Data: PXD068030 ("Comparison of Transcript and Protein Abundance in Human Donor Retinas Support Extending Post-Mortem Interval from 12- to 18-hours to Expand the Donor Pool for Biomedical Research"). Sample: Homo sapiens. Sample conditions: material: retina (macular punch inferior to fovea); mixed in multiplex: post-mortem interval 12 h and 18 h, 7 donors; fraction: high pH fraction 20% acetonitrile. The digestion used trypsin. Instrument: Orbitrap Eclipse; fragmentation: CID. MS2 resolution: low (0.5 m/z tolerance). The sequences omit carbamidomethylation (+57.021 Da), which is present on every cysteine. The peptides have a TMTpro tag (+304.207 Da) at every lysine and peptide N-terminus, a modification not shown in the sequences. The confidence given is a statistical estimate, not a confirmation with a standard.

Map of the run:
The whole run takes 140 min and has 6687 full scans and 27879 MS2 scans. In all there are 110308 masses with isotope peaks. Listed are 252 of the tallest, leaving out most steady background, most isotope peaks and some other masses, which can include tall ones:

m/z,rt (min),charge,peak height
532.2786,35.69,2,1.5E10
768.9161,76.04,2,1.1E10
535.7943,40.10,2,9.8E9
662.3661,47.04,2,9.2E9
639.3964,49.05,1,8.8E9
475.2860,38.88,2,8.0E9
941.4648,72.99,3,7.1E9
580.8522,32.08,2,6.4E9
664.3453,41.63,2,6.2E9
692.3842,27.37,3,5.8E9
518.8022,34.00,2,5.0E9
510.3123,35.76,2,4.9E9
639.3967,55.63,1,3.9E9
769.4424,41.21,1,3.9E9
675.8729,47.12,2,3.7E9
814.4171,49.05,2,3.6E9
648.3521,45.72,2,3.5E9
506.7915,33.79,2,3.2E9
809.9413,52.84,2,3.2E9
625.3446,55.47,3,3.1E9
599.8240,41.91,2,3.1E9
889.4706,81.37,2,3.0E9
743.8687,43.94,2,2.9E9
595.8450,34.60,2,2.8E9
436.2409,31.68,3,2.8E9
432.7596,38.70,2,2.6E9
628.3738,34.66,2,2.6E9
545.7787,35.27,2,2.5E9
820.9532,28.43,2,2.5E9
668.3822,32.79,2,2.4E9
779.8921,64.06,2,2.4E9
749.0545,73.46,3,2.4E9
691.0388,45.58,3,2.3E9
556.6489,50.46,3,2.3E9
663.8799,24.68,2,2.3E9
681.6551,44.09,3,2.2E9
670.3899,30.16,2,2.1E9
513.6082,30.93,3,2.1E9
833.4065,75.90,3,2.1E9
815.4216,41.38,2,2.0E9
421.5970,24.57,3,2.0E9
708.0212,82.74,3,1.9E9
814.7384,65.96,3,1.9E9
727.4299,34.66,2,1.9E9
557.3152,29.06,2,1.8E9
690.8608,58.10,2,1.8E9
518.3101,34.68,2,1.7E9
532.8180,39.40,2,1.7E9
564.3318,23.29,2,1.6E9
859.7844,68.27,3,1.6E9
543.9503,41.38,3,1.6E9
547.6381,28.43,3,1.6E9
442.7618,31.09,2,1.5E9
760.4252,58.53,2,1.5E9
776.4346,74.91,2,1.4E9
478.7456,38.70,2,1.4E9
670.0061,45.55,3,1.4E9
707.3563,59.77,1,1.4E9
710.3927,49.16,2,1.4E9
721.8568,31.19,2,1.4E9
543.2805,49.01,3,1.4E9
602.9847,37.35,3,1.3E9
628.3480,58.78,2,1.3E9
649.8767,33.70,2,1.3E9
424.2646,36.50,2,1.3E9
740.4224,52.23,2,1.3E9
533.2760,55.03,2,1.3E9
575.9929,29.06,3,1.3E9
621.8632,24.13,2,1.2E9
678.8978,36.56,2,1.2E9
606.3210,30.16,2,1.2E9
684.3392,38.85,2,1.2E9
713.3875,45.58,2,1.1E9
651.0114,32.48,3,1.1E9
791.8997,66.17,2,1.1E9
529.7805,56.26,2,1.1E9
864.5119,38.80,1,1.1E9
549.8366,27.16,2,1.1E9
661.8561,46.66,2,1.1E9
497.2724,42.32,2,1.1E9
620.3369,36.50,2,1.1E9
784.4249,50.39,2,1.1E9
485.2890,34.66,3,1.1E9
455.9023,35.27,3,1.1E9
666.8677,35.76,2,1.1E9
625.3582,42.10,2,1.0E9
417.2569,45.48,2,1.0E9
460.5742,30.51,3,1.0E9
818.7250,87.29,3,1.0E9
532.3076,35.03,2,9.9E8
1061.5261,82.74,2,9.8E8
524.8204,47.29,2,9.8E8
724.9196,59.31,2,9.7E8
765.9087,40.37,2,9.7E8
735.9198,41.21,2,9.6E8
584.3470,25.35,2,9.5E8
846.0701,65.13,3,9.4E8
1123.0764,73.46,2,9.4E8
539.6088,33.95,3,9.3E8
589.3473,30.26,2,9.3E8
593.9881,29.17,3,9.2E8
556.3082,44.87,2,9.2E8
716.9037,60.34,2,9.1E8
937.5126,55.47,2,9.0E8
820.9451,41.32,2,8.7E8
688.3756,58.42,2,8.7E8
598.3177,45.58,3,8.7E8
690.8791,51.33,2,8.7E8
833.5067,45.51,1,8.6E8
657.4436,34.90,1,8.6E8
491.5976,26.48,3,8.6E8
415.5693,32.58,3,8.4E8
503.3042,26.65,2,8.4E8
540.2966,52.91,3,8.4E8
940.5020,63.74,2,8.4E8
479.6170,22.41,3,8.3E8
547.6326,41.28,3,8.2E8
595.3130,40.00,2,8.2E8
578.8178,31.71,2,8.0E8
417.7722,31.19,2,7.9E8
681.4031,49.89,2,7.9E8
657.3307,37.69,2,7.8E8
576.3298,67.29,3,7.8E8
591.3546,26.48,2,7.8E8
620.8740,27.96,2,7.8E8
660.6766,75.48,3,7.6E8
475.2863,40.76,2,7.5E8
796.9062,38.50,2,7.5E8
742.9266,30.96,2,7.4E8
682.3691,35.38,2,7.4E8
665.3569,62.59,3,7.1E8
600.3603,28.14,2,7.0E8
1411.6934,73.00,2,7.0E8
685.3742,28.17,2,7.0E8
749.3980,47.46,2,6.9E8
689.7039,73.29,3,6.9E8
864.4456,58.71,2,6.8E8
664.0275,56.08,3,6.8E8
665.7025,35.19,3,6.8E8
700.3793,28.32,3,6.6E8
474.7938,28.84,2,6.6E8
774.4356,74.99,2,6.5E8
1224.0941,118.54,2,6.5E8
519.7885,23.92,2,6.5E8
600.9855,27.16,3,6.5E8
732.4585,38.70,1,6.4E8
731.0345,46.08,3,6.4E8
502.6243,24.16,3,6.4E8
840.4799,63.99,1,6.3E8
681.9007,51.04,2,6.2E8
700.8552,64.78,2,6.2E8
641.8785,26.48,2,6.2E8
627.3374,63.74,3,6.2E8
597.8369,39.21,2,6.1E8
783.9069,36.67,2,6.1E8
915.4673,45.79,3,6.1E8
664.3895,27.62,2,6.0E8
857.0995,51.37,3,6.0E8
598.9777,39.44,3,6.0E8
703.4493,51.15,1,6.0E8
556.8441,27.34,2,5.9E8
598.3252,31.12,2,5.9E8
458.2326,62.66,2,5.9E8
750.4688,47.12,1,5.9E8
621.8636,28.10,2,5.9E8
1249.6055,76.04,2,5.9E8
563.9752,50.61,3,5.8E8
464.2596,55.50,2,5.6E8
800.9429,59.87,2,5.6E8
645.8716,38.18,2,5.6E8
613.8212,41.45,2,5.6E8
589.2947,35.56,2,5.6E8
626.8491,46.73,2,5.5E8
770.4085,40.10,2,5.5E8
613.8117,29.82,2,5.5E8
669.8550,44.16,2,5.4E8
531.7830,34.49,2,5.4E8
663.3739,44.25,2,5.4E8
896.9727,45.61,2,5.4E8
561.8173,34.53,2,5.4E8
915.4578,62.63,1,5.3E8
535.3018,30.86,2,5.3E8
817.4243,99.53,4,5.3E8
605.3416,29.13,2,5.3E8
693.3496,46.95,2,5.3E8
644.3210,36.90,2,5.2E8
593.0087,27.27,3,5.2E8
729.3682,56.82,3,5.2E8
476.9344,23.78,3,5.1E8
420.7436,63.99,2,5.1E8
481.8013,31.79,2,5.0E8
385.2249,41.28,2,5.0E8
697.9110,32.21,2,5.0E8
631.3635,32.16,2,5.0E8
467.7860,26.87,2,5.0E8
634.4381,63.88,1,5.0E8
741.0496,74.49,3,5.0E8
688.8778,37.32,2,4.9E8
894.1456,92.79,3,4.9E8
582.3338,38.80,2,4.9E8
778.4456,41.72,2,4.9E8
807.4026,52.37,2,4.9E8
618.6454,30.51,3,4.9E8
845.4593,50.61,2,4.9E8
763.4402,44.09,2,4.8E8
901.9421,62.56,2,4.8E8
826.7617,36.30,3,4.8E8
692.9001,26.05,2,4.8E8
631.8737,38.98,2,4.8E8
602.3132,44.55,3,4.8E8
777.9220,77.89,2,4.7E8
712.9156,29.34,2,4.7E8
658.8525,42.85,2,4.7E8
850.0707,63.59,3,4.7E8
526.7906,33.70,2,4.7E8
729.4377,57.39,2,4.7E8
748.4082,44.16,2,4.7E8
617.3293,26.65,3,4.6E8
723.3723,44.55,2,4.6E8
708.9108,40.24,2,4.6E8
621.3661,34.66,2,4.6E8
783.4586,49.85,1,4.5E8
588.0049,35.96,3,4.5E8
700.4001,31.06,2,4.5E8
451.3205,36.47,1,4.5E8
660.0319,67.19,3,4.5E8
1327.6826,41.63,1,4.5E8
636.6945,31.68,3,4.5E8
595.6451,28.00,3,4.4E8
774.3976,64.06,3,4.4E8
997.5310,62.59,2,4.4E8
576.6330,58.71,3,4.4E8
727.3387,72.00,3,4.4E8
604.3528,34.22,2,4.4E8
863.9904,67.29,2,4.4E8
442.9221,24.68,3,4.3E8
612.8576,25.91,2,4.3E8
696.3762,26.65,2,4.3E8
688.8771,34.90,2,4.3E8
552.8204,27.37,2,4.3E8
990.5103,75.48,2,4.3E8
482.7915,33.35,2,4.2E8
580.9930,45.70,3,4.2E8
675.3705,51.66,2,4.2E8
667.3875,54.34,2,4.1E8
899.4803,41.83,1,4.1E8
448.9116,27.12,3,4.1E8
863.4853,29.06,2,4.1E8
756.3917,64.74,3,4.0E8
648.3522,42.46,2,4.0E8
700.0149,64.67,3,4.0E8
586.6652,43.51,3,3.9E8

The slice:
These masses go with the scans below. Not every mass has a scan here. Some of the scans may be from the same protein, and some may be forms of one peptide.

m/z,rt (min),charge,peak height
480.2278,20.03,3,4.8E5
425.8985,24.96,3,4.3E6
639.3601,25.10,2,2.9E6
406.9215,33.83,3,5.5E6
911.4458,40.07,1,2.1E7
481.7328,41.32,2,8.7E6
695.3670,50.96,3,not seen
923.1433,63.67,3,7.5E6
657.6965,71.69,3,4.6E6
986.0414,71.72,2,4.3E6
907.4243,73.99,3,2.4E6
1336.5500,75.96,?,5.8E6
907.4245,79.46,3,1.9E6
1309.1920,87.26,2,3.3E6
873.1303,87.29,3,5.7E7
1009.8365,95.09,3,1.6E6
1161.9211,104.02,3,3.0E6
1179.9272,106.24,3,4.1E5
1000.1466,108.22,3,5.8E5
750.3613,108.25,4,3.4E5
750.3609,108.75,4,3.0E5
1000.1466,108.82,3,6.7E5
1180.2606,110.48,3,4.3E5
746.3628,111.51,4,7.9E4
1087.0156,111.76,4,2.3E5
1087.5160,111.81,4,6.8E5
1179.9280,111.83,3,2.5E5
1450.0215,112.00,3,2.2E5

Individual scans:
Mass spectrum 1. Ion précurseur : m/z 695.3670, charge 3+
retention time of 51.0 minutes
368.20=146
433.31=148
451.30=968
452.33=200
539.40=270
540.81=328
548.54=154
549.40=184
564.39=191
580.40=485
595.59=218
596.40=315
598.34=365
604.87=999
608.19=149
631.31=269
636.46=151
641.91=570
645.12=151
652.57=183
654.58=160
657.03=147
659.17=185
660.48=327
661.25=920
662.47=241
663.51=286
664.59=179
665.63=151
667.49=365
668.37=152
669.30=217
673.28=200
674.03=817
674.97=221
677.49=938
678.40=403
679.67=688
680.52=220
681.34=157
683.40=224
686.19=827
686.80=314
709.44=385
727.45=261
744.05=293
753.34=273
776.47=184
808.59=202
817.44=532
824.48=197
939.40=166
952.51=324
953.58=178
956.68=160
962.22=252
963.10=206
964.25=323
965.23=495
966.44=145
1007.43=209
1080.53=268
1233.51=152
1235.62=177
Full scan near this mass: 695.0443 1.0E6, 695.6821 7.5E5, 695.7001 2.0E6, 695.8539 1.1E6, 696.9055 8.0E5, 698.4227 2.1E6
Proposed peptides: {"EVTEEDLN(deam)NHFK": 0.80, "EVTEEDLNN(deam)HFK": 0.15}
Peak annotations (first sequence): 368.20: y3 2+; 433.31: y1-H2O; 451.30: y1; 452.33: y1 isotope; 539.40: y6 2+; 580.40: y2-H2O; 598.34: y2; 661.25: y8 2+; 744.05: b10 2+; 776.47: y10 2+; 808.59: b11-H2O 2+; 817.44: b11 2+; 964.25: y5; 1007.43: b6; 1235.62: b8

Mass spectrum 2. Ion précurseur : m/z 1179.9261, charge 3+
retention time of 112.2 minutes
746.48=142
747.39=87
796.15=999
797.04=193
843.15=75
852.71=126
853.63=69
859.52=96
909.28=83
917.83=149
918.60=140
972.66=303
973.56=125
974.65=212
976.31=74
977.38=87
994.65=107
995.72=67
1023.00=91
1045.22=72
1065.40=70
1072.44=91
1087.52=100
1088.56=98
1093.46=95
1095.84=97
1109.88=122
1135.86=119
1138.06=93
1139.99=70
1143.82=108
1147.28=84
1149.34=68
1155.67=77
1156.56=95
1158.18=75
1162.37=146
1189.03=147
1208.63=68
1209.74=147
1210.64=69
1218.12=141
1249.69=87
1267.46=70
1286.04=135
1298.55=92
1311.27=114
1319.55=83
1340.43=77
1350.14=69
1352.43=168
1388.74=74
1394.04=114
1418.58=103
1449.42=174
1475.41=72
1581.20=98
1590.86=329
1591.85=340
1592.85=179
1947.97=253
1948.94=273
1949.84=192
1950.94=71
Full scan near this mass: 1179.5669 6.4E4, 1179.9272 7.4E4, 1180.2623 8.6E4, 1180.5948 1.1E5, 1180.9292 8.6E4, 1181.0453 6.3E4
Proposed peptides: {"QVDVLIDTCQGDDALPN(deam)GLDVTFEVTELR": 0.70}
Peak annotations: 746.48: y6 or b4; 796.15: y14 2+; 852.71: y15 2+; 859.52: b5; 972.66: b6; 973.56: b6 isotope; 974.65: b15 2+; 994.65: y8; 995.72: y8 isotope; 1095.84: y20 2+; 1208.63: y10; 1340.43: y24 2+; 1590.86: y14; 1591.85: y14 isotope; 1947.97: b15; 1948.94: b15 isotope

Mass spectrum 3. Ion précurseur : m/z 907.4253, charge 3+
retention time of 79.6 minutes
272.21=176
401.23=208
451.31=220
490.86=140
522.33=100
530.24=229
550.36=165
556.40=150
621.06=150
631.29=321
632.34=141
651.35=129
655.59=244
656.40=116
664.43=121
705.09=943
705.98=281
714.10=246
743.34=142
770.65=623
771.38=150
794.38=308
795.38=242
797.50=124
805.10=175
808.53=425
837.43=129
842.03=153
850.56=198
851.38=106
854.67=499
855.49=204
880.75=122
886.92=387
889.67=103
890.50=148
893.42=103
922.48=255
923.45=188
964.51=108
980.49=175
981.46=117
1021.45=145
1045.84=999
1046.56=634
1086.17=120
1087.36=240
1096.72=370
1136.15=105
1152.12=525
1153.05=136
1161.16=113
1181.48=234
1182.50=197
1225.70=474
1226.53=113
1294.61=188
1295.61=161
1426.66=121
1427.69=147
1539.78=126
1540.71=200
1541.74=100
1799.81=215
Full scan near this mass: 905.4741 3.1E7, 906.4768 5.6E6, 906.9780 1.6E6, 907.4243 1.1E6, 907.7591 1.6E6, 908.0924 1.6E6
Proposed peptides: {"GDMDQIM(ox)ESVLCVQYTEEPR": 0.75, "GDM(ox)DQIMESVLCVQYTEEPR": 0.20}
Peak annotations (first sequence): 272.21: y2; 401.23: y3; 530.24: y4; 556.40: b7 2+; 631.29: y5; 632.34: y5 isotope; 664.43: b9 2+; 705.09: b10-H2O 2+; 714.10: b10 2+; 770.65: b11 2+; 794.38: y6; 850.56: b12 2+; 922.48: y7; 923.45: y7 isotope; 964.51: b6; 1021.45: y8; 1045.84: b15 2+; 1181.48: y9; 1182.50: y9 isotope; 1294.61: y10; 1295.61: y10 isotope; 1426.66: b10; 1539.78: b11

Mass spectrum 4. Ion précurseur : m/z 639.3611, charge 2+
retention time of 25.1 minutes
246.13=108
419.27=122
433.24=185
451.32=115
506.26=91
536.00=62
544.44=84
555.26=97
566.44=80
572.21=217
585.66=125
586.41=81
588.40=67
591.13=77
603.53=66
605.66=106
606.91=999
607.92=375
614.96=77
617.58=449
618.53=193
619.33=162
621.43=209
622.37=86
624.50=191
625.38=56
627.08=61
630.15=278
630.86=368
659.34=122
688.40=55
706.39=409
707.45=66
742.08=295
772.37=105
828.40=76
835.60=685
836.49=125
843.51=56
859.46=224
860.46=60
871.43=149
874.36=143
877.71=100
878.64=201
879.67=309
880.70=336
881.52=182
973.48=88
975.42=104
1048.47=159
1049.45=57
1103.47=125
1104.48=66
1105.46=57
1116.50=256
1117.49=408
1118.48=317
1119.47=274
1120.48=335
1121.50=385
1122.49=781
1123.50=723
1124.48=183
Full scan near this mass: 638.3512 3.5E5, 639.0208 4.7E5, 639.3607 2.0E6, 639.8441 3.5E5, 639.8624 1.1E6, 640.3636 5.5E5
Proposed peptides: {"NSLSPATQR": 0.99}
Peak annotations: 419.27: b1; 506.26: b2; 555.26: y5-NH3; 572.21: y5; 630.15: p-H2O 2+; 659.34: y6; 688.40: b4-H2O; 706.39: b4; 707.45: b4 isotope; 772.37: y7; 859.46: y8; 860.46: y8 isotope; 874.36: b6; 975.42: b7; 1103.47: b8; 1104.48: b8 isotope

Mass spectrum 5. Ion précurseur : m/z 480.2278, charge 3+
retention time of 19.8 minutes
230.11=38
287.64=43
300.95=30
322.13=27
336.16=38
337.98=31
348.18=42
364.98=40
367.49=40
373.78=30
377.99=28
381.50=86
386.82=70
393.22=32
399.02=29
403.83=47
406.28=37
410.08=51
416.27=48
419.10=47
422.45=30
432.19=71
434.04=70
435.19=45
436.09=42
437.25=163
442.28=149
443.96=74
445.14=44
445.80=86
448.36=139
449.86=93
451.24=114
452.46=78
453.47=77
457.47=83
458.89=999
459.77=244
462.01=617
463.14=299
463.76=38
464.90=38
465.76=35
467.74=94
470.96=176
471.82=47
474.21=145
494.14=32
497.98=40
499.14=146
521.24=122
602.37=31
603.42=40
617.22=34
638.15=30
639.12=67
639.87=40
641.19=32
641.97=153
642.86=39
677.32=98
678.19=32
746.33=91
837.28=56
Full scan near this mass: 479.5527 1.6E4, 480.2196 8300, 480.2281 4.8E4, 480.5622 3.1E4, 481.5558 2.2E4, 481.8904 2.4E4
Proposed peptides: unknown

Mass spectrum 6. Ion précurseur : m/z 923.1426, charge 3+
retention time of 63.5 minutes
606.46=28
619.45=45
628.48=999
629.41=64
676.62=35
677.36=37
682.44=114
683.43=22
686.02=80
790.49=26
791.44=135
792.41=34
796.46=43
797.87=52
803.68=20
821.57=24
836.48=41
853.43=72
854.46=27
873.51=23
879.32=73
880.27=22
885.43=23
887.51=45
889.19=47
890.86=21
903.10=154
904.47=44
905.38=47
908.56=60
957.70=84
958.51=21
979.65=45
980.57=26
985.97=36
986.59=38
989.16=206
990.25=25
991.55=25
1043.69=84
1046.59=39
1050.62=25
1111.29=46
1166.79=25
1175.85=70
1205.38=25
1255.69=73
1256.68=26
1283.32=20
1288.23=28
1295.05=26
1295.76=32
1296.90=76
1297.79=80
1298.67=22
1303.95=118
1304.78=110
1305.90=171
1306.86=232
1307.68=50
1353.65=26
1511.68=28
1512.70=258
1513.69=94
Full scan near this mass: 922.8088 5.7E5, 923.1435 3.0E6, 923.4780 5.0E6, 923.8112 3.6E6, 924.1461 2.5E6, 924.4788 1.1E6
Proposed peptides: {"LEEDISSSMTN(deam)STAASRPPVTLR": 0.40}
Peak annotations: 628.48: y12 2+; 682.44: y6; 683.43: y6 isotope; 686.02: y13 2+; 791.44: b4; 792.41: b4 isotope; 904.47: b5; 908.56: y8-NH3; 989.16: y19 2+; 991.55: b6; 1043.69: b17 2+; 1046.59: y20 2+; 1255.69: y12; 1256.68: y12 isotope; 1512.70: b11; 1513.69: b11 isotope

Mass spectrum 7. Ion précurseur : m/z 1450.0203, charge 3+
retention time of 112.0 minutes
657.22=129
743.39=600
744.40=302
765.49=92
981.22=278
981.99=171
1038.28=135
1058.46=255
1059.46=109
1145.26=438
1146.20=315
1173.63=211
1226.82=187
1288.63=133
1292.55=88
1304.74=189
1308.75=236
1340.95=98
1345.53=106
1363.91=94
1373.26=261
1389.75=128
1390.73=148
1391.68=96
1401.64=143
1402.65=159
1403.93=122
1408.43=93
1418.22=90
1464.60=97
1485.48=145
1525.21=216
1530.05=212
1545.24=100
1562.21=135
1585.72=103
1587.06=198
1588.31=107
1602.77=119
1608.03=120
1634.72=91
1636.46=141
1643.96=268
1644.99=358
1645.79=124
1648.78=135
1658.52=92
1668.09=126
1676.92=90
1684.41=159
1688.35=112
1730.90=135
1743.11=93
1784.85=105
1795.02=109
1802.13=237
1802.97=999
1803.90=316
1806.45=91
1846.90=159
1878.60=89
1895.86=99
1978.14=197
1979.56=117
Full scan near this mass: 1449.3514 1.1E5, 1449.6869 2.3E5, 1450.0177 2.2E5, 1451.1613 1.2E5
Proposed peptides: {"AYLLCHPDDEDVLDNVDYYESLLDDSIDPASIEAR selected as M+3": 0.50, "AYLLCHPDDEDVLDN(deam)VDYYESLLDDSIDPASIEAR selected as M+2": 0.40}
Peak annotations (first sequence): 743.39: y7; 744.40: y7 isotope; 765.49: b4; 981.22: b14 2+; 1038.28: b15 2+; 1058.46: y10; 1059.46: y10 isotope; 1145.26: b17 2+; 1173.63: y11; 1226.82: b18 2+; 1288.63: y12; 1389.75: b9; 1401.64: y13; 1587.06: b24 2+; 1730.90: y16; 1802.13: b28 2+

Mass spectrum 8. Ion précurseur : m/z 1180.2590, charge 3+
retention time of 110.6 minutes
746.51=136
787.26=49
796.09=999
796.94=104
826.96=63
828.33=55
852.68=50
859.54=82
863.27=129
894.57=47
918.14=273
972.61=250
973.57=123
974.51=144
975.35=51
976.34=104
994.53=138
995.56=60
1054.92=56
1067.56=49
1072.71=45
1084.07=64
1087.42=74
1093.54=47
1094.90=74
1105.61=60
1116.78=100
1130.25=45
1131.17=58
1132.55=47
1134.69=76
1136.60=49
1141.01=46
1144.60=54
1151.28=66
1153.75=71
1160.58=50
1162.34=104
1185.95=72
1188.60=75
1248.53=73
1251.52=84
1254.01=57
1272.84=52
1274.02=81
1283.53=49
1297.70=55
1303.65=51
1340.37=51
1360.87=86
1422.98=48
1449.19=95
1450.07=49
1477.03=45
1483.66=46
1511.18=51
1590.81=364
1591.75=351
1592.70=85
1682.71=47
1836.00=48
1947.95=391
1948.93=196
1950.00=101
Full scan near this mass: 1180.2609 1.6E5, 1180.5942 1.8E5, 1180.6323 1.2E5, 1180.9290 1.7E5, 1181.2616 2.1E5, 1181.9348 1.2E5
Proposed peptides: {"QVDVLIDTCQGDDALPN(deam)GLDVTFEVTELR selected as M+1": 0.90}
Peak annotations: 746.51: b4 or y6; 796.09: y14 2+; 852.68: y15 2+; 859.54: b5; 918.14: b14 2+; 972.61: b6; 973.57: b6 isotope; 974.51: b15 2+; 994.53: y8; 995.56: y8 isotope; 1093.54: y9; 1188.60: b8; 1272.84: b21 2+; 1283.53: y23 2+; 1303.65: y11-H2O; 1340.37: y24 2+; 1590.81: y14; 1591.75: y14 isotope; 1947.95: b15; 1948.93: b15 isotope

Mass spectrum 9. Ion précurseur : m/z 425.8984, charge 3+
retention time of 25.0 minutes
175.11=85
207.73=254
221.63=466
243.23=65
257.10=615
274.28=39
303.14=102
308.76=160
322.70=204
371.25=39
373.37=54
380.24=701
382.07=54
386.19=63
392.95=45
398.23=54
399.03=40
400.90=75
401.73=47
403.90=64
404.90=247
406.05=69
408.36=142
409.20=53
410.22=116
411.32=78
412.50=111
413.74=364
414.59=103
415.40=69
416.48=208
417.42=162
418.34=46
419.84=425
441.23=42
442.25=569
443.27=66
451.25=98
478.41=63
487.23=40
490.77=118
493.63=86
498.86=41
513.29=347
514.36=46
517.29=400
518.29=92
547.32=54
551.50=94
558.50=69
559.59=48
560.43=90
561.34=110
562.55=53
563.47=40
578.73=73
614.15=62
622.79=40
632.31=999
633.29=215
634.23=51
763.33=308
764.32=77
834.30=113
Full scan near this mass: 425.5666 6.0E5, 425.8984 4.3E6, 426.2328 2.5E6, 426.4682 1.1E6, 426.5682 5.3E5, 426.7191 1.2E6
Proposed peptides: {"HAMDTLQR": 0.99}
Peak annotations: 175.11: y1; 221.63: b1 2+; 257.10: b2 2+; 303.14: y2; 322.70: b3 2+; 380.24: b4 2+; 382.07: y6 2+; 398.23: y3-H2O; 419.84: p-H2O 3+; 442.25: b1; 443.27: b1 isotope; 487.23: b6 2+; 513.29: b2; 514.36: b2 isotope; 517.29: y4; 518.29: y4 isotope; 551.50: b7 2+; 632.31: y5; 633.29: y5 isotope; 763.33: y6; 764.32: y6 isotope; 834.30: y7

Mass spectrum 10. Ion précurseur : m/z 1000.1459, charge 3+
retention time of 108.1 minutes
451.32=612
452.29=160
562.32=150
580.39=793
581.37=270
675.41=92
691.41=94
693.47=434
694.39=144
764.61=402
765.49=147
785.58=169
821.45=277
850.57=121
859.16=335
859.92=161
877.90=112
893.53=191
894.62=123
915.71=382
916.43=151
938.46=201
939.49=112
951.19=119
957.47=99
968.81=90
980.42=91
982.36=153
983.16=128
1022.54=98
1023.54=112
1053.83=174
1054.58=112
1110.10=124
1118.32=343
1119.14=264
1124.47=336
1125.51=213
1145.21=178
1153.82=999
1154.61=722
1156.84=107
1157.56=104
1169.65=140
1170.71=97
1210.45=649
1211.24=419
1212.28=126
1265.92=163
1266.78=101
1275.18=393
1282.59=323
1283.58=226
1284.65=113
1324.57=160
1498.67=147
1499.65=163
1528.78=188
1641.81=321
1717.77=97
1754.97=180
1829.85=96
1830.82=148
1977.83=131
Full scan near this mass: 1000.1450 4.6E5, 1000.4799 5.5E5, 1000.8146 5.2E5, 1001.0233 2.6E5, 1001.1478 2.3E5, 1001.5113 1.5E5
Proposed peptides: {"DEMEEWSASEAM(ox)LFEEALEK": 0.98}
Peak annotations: 451.32: y1; 452.29: y1 isotope; 562.32: y2-H2O; 580.39: y2; 581.37: y2 isotope; 675.41: y3-H2O; 693.47: y3; 694.39: y3 isotope; 764.61: y4; 765.49: y4 isotope; 785.58: b11 2+; 859.16: y12 2+ or b12 2+; 893.53: y5; 915.71: b13 2+; 938.46: b5; 939.49: b5 isotope; 1022.54: y6; 1053.83: b15 2+; 1118.32: b16 2+; 1124.47: b6; 1125.51: b6 isotope; 1153.82: b17 2+; 1169.65: y7; 1170.71: y7 isotope; 1210.45: b18 2+; 1282.59: b8; 1283.58: b8 isotope; 1498.67: b10; 1499.65: b10 isotope; 1829.85: b13

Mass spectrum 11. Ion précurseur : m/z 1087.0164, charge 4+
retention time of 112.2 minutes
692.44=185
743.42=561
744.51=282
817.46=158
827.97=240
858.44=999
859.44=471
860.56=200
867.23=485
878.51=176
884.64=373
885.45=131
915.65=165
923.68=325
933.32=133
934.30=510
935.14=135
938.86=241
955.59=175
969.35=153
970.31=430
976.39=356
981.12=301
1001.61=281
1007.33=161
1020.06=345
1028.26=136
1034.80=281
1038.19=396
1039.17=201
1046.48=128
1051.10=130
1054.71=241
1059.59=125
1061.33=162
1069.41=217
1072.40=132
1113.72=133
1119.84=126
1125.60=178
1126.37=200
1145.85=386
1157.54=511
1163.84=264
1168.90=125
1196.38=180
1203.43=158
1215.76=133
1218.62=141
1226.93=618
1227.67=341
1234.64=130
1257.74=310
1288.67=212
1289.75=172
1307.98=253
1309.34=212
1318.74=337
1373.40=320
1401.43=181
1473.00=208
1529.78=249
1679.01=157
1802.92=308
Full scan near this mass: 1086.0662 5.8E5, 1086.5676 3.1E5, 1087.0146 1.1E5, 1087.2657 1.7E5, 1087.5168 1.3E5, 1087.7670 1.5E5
Proposed peptides: {"AYLLCHPDDEDVLDNVDYYESLLDDSIDPASIEAR": 0.90}
Peak annotations: 743.42: y7; 744.51: y7 isotope; 817.46: b11 2+; 858.44: y8; 859.44: y8 isotope; 867.23: b12 2+; 923.68: b13 2+; 981.12: b14 2+; 1038.19: b15 2+; 1226.93: b18 2+; 1288.67: y12; 1289.75: y12 isotope; 1307.98: b19 2+; 1473.00: b22 2+

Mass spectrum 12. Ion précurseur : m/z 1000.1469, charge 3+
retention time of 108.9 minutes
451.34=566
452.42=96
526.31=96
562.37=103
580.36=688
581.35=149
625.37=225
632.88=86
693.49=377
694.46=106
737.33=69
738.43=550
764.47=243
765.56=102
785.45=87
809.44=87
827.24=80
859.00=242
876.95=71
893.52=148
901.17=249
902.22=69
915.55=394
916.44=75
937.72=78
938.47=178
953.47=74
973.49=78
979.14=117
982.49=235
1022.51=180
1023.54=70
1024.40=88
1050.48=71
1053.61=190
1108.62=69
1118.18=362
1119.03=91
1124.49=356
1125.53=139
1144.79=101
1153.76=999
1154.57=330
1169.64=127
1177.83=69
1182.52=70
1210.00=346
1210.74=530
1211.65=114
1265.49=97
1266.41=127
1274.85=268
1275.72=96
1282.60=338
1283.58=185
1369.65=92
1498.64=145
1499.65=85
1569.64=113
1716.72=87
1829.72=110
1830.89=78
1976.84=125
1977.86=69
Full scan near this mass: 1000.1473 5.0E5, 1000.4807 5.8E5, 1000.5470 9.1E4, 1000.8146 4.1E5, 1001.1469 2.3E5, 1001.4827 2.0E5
The same precursor as scan 10. Shared peaks include that scan's b18 2+, y1, y2, y3, y4, y5, y6 and y7.
Proposed peptides: {"DEMEEWSASEAM(ox)LFEEALEK": 0.99}
Peak annotations: 451.34: y1; 452.42: y1 isotope; 562.37: y2-H2O; 580.36: y2; 581.35: y2 isotope; 693.49: y3; 694.46: y3 isotope; 764.47: y4; 765.56: y4 isotope; 785.45: b11 2+; 809.44: b4; 859.00: b12 2+ or y12 2+; 893.52: y5; 915.55: b13 2+; 938.47: b5 or y14 2+; 1022.51: y6; 1023.54: y6 isotope; 1053.61: b15 2+; 1118.18: b16 2+; 1124.49: b6; 1125.53: b6 isotope; 1144.79: b17-H2O 2+; 1153.76: b17 2+; 1169.64: y7; 1210.00: b18 2+; 1265.49: b19-H2O 2+ or b8-NH3; 1274.85: b19 2+; 1282.60: b8; 1283.58: b8 isotope; 1369.65: b9; 1498.64: b10; 1499.65: b10 isotope; 1569.64: b11; 1716.72: b12; 1829.72: b13; 1830.89: b13 isotope; 1976.84: b14; 1977.86: b14 isotope

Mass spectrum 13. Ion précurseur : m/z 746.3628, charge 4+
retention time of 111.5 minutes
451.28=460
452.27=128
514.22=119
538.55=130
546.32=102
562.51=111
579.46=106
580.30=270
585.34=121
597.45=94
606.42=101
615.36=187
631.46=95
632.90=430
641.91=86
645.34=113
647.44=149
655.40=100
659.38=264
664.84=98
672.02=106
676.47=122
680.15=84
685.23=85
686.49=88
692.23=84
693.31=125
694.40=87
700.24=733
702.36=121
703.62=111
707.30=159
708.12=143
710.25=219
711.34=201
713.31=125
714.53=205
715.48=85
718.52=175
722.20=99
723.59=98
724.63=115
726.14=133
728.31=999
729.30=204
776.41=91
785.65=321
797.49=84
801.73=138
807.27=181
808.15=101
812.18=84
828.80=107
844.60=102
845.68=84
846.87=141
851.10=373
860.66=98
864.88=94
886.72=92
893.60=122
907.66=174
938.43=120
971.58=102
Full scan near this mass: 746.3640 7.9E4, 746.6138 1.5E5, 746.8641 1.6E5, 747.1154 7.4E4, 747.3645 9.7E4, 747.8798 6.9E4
Compared with scan 10, the neutral mass is about 15.99 Da lighter. Recurring here: scan 10's b5, b11 2+, y1, y2, y3 and y5. Shifted by that mass, divided by the ion's charge: that scan's b13 2+ to 907.66.
Proposed peptides: {"DEMEEWSASEAMLFEEALEK": 0.99}
Peak annotations: 451.28: y1; 452.27: y1 isotope; 580.30: y2; 693.31: y3; 785.65: b11 2+; 851.10: y12 2+ or b12 2+; 886.72: y13 2+; 893.60: y5; 907.66: b13 2+; 938.43: b5

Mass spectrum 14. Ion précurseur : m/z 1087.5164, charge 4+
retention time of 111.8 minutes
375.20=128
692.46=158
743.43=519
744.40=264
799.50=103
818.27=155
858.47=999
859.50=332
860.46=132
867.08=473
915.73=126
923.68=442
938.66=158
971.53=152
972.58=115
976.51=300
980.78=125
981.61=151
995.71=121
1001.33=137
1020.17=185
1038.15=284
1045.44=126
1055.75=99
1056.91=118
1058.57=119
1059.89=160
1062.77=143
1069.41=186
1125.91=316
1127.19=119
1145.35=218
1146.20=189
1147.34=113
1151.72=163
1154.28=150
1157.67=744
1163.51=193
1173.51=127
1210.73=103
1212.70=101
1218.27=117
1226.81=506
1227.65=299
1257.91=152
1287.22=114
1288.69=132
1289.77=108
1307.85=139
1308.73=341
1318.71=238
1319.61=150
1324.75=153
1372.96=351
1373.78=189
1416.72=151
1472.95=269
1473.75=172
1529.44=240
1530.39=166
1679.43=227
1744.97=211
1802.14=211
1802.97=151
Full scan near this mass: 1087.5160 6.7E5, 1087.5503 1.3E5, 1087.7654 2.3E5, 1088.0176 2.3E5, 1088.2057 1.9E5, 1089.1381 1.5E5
Proposed peptides: {"AYLLCHPDDEDVLDNVDYYESLLDDSIDPASIEAR selected as M+2": 0.90, "AYLLCHPDDEDVLDN(deam)VDYYESLLDDSIDPASIEAR selected as M+1": 0.10}
Peak annotations (first sequence): 375.20: y3; 743.43: y7; 744.40: y7 isotope; 858.47: y8; 859.50: y8 isotope; 867.08: b12 2+; 923.68: b13 2+; 971.53: y9; 972.58: y9 isotope; 1020.17: y18-H2O 2+; 1038.15: b15 2+; 1058.57: y10; 1062.77: b6; 1127.19: y20-H2O 2+; 1145.35: b17 2+; 1173.51: y11; 1226.81: b18 2+; 1288.69: y12; 1289.77: y12 isotope; 1372.96: b20 2+; 1472.95: b22 2+; 1529.44: b23 2+; 1802.14: b28 2+

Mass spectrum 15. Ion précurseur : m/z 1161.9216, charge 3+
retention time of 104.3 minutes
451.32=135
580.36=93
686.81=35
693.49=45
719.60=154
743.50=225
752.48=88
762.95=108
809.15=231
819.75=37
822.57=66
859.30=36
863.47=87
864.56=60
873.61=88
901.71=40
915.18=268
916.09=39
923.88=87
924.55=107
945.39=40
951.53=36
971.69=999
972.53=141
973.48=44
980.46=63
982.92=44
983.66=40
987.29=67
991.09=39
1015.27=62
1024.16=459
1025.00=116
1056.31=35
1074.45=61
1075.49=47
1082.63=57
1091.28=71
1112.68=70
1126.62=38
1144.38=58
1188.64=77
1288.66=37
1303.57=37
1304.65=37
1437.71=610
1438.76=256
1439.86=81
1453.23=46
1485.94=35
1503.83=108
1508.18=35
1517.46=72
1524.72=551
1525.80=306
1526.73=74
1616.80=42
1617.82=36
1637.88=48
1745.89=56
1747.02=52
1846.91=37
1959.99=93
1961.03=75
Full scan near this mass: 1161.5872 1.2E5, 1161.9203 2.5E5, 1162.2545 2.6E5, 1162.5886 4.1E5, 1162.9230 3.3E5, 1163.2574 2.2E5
Proposed peptides: {"QVSEDPDIDSLLETLSPEEMEELEK": 0.99}
Peak annotations: 451.32: y1; 580.36: y2; 693.49: y3; 719.60: y9 2+; 752.48: b11 2+; 762.95: y10 2+; 809.15: b12 2+; 822.57: y4; 863.47: b5; 873.61: b13 2+; 915.18: b14-H2O 2+; 923.88: b14 2+; 951.53: y5; 971.69: b15-H2O 2+; 980.46: b15 2+; 991.09: y14 2+; 1024.16: b16 2+; 1082.63: y6; 1091.28: y16 2+; 1188.64: b8; 1303.57: b9; 1304.65: b9 isotope; 1437.71: y9; 1438.76: y9 isotope; 1503.83: b11; 1508.18: b24-H2O 2+; 1524.72: y10; 1525.80: y10 isotope; 1616.80: b12; 1617.82: b12 isotope; 1637.88: y11; 1745.89: b13; 1747.02: b13 isotope; 1846.91: b14; 1959.99: b15; 1961.03: b15 isotope

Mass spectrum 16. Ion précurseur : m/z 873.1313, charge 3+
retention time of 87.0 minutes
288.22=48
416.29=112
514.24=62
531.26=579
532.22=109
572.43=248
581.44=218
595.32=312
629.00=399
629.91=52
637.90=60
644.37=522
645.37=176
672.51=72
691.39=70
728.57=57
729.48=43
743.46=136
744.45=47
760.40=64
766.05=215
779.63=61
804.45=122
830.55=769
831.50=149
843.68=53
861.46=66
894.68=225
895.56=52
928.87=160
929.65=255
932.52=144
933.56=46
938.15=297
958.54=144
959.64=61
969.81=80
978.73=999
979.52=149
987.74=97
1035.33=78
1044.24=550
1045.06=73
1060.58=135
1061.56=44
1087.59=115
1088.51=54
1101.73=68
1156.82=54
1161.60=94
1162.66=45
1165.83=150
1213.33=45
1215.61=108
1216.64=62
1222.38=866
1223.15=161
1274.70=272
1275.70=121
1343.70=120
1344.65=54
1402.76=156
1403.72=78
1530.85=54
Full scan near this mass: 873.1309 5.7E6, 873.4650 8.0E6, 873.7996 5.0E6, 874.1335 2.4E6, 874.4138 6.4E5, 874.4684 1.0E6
Proposed peptides: {"EQELQQTLQQEQSVLDQLR": 0.99}
Peak annotations: 288.22: y2; 416.29: y3; 514.24: y4-NH3; 531.26: y4; 532.22: y4 isotope; 581.44: b7 2+; 637.90: b8 2+; 644.37: y5; 645.37: y5 isotope; 672.51: y11 2+; 691.39: b3; 743.46: y6; 744.45: y6 isotope; 766.05: b10 2+; 779.63: y13 2+; 804.45: b4; 830.55: y7 or b11 2+; 843.68: y14 2+; 894.68: b12 2+; 932.52: b5; 933.56: b5 isotope; 938.15: b13 2+; 958.54: y8; 959.64: y8 isotope; 978.73: b14-H2O 2+; 987.74: b14 2+; 1044.24: b15 2+; 1060.58: b6; 1061.56: b6 isotope; 1087.59: y9; 1088.51: y9 isotope; 1101.73: b16 2+; 1156.82: b17-H2O 2+; 1161.60: b7; 1162.66: b7 isotope; 1165.83: b17 2+; 1213.33: b18-H2O 2+; 1215.61: y10; 1216.64: y10 isotope; 1222.38: b18 2+; 1274.70: b8; 1275.70: b8 isotope; 1343.70: y11; 1344.65: y11 isotope; 1402.76: b9; 1403.72: b9 isotope; 1530.85: b10

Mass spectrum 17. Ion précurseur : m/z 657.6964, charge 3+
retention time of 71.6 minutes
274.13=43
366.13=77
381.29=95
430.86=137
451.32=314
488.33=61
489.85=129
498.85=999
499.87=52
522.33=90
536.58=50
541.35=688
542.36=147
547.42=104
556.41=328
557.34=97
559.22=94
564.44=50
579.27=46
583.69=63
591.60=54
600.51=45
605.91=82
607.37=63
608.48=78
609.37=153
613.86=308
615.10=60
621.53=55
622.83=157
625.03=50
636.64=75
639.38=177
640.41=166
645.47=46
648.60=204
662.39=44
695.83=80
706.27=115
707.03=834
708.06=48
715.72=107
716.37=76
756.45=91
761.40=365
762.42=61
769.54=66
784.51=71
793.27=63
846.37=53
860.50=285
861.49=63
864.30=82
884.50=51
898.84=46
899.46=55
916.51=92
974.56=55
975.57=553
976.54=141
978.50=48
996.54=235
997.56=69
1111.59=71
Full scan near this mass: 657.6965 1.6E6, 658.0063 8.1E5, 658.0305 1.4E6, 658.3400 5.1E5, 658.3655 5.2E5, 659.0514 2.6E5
Proposed peptides: {"ELDVVDPDGSVPVGLR": 0.99}
Peak annotations: 381.29: b4 2+; 430.86: b5 2+; 489.85: y10-H2O 2+; 498.85: y10 2+; 541.35: y5; 542.36: y5 isotope; 547.42: b2 or y11-H2O 2+; 556.41: y11 2+; 605.91: y12 2+; 613.86: b9-H2O 2+; 622.83: b9 2+; 640.41: y6; 662.39: b3; 707.03: b11-H2O 2+; 715.72: b11 2+; 761.40: b4; 762.42: b4 isotope; 769.54: y15 2+; 784.51: y8; 860.50: b5; 861.49: b5 isotope; 899.46: y9; 975.57: b6; 976.54: b6 isotope; 978.50: y10-H2O; 996.54: y10; 997.56: y10 isotope; 1111.59: y11

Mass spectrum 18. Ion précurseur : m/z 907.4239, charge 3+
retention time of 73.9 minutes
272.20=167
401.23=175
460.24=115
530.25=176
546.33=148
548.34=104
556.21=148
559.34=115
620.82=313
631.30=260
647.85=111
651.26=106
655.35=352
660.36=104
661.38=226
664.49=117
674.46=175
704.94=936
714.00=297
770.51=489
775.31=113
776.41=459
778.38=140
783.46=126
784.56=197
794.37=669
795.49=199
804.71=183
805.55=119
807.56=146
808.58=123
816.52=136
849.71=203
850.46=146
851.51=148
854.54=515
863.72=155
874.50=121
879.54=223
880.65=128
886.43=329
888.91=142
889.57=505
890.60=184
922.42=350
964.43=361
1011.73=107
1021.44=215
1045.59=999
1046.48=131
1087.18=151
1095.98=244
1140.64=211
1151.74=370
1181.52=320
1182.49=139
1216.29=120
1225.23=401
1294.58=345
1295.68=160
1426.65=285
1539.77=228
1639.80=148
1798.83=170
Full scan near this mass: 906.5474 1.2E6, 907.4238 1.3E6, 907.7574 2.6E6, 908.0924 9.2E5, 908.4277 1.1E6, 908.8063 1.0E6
Proposed peptides: {"GDMDQIM(ox)ESVLCVQYTEEPR": 0.95}
Peak annotations: 272.20: y2; 401.23: y3; 530.25: y4; 556.21: b7 2+; 620.82: b8 2+; 631.30: y5; 647.85: y10 2+; 664.49: b9 2+; 704.94: b10-H2O 2+; 714.00: b10 2+; 770.51: b11 2+; 794.37: y6; 795.49: y6 isotope; 850.46: b12 2+; 851.51: b5; 922.42: y7; 964.43: b6; 1021.44: y8; 1045.59: b15 2+; 1087.18: b16-H2O 2+; 1095.98: b16 2+; 1151.74: b17-H2O 2+; 1181.52: y9; 1182.49: y9 isotope; 1216.29: b18-H2O 2+; 1225.23: b18 2+; 1294.58: y10; 1295.68: y10 isotope; 1426.65: b10; 1539.77: b11; 1798.83: b13

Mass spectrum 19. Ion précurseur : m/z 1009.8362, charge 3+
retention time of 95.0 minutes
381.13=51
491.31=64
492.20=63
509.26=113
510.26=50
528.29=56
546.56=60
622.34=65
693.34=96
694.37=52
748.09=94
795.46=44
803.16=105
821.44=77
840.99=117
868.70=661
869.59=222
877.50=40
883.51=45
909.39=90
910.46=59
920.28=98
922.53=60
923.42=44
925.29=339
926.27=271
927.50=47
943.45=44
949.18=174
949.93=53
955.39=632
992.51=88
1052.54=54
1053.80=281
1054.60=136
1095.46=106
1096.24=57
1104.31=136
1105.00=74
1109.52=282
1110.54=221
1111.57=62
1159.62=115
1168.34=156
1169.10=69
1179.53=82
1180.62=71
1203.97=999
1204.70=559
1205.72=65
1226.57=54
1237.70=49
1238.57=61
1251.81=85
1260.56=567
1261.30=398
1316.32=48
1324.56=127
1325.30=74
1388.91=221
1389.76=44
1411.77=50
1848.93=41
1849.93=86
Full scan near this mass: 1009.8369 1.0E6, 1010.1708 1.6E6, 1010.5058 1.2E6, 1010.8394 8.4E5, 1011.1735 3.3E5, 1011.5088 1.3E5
Proposed peptides: {"SEEMQTVQQEQLLQETQALQQSF": 0.90}
Peak annotations: 381.13: y3; 491.31: y4-H2O; 509.26: y4; 510.26: y4 isotope; 693.34: y6; 694.37: y6 isotope; 748.09: b10 2+; 821.44: y7; 868.70: b12 2+; 909.39: b5; 910.46: b5 isotope; 922.53: y8; 923.42: y8 isotope; 925.29: b13 2+; 992.51: b6-H2O; 1053.80: b15 2+; 1095.46: b16-H2O 2+ or b16-NH3 2+; 1104.31: b16 2+; 1109.52: b7; 1110.54: b7 isotope; 1168.34: b17 2+; 1179.53: y10; 1180.62: y10 isotope; 1203.97: b18 2+; 1237.70: b8; 1260.56: b19 2+; 1324.56: b20 2+; 1848.93: b13

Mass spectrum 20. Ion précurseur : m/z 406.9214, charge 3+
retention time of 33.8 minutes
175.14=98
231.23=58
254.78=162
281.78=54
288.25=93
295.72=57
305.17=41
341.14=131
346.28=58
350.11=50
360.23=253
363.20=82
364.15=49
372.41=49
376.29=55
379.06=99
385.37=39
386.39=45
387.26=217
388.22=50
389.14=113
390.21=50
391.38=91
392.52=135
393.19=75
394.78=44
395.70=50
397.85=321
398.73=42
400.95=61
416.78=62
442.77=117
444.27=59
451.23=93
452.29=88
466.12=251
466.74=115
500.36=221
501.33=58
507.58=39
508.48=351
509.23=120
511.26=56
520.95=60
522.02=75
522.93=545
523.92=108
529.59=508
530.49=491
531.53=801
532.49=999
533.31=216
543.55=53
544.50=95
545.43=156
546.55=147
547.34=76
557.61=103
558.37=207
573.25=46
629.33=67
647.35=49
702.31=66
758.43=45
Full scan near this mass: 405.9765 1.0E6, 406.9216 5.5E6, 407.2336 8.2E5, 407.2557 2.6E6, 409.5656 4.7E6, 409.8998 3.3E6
Proposed peptides: {"REELVLR": 0.99}
Peak annotations: 175.14: y1; 288.25: y2; 360.23: b3 2+; 387.26: y3; 388.22: y3 isotope; 416.78: b4 2+; 466.74: b5 2+; 500.36: y4; 501.33: y4 isotope; 522.93: b6 2+; 629.33: y5; 758.43: y6

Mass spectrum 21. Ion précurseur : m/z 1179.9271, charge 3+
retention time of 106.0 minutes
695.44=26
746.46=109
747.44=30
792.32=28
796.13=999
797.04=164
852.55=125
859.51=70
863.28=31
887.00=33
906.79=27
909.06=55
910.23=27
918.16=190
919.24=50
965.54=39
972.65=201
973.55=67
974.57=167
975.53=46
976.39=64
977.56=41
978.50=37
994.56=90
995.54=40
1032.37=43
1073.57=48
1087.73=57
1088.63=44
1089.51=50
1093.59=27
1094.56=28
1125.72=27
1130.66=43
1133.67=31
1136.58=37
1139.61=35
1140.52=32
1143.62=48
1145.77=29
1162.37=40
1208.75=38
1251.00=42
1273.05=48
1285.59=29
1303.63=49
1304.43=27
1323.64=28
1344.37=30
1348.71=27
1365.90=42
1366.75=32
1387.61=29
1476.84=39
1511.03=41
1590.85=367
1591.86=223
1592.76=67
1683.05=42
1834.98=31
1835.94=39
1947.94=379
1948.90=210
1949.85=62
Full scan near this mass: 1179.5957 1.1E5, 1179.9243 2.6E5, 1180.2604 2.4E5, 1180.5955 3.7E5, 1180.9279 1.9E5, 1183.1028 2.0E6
Proposed peptides: {"QVDVLIDTCQGDDALPN(deam)GLDVTFEVTELR": 0.75}
Peak annotations: 746.46: y6 or b4; 796.13: y14 2+; 852.55: y15 2+; 859.51: b5; 909.06: b14-H2O 2+; 918.16: b14 2+; 965.54: b15-H2O 2+; 972.65: b6; 973.55: b6 isotope; 974.57: b15 2+; 994.56: y8; 995.54: y8 isotope; 1087.73: b7; 1088.63: b7 isotope; 1093.59: y9; 1208.75: y10; 1303.63: y11-H2O; 1348.71: b9; 1476.84: b10; 1590.85: y14; 1591.86: y14 isotope; 1834.98: b14; 1835.94: b14 isotope; 1947.94: b15; 1948.90: b15 isotope

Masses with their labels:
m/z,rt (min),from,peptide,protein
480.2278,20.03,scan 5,unknown,-
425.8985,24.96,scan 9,HAMDTLQR,MTA2
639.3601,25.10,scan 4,NSLSPATQR,LMOD1
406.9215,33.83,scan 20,REELVLR,INTS1
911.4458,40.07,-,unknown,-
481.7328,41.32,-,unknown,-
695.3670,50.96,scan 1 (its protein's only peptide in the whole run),EVTEEDLN(deam)NHFK (site uncertain),HIBCH (rests on one peptide)
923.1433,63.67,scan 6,LEEDISSSMTN(deam)STAASRPPVTLR (only a guess),"PCBP2, if the peptide is right"
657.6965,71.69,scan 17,ELDVVDPDGSVPVGLR,LMOD1
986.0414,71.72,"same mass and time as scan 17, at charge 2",ELDVVDPDGSVPVGLR,LMOD1
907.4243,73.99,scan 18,GDMDQIM(ox)ESVLCVQYTEEPR,DNAJC9
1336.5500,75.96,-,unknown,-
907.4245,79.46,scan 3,GDMDQIM(ox)ESVLCVQYTEEPR (site uncertain),DNAJC9
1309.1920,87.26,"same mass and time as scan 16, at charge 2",EQELQQTLQQEQSVLDQLR,PLEC
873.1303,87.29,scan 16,EQELQQTLQQEQSVLDQLR,PLEC
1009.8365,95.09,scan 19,SEEMQTVQQEQLLQETQALQQSF,PLEC
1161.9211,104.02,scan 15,QVSEDPDIDSLLETLSPEEMEELEK,LMOD1
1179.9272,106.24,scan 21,QVDVLIDTCQGDDALPN(deam)GLDVTFEVTELR (uncertain),"SAMM50, if the peptide is right"
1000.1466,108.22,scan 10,DEMEEWSASEAM(ox)LFEEALEK,MTA2
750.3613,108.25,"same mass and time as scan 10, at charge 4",DEMEEWSASEAM(ox)LFEEALEK,MTA2
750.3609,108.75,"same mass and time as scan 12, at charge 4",DEMEEWSASEAM(ox)LFEEALEK,MTA2
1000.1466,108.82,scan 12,DEMEEWSASEAM(ox)LFEEALEK,MTA2
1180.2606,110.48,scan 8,QVDVLIDTCQGDDALPN(deam)GLDVTFEVTELR selected as M+1,SAMM50
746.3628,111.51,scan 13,DEMEEWSASEAMLFEEALEK,MTA2
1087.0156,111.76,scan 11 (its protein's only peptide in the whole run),AYLLCHPDDEDVLDNVDYYESLLDDSIDPASIEAR,P3H2 (rests on one peptide)
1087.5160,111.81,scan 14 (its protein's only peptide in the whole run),AYLLCHPDDEDVLDNVDYYESLLDDSIDPASIEAR selected as M+2,P3H2 (rests on one peptide)
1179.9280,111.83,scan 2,QVDVLIDTCQGDDALPN(deam)GLDVTFEVTELR (uncertain),"SAMM50, if the peptide is right"
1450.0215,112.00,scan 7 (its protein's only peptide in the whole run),AYLLCHPDDEDVLDNVDYYESLLDDSIDPASIEAR selected as M+3 (uncertain),P3H2 (rests on one peptide)

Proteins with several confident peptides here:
- Scans 4, 15 and 17: 3 peptides of Leiomodin-1 (LMOD1, P29536). These scans cover residues 10-50 and 552-560 of its 600 residues.
- Scans 9, 10, 12 and 13: 2 peptides of Metastasis-associated protein MTA2 (MTA2, O94776). These scans cover residues 233-240 and 263-282 of its 668 residues.
- Scans 16 and 19: 2 peptides of Plectin (PLEC, Q15149). These scans cover residues 2199-2217 and 2610-2632 of its 4684 residues.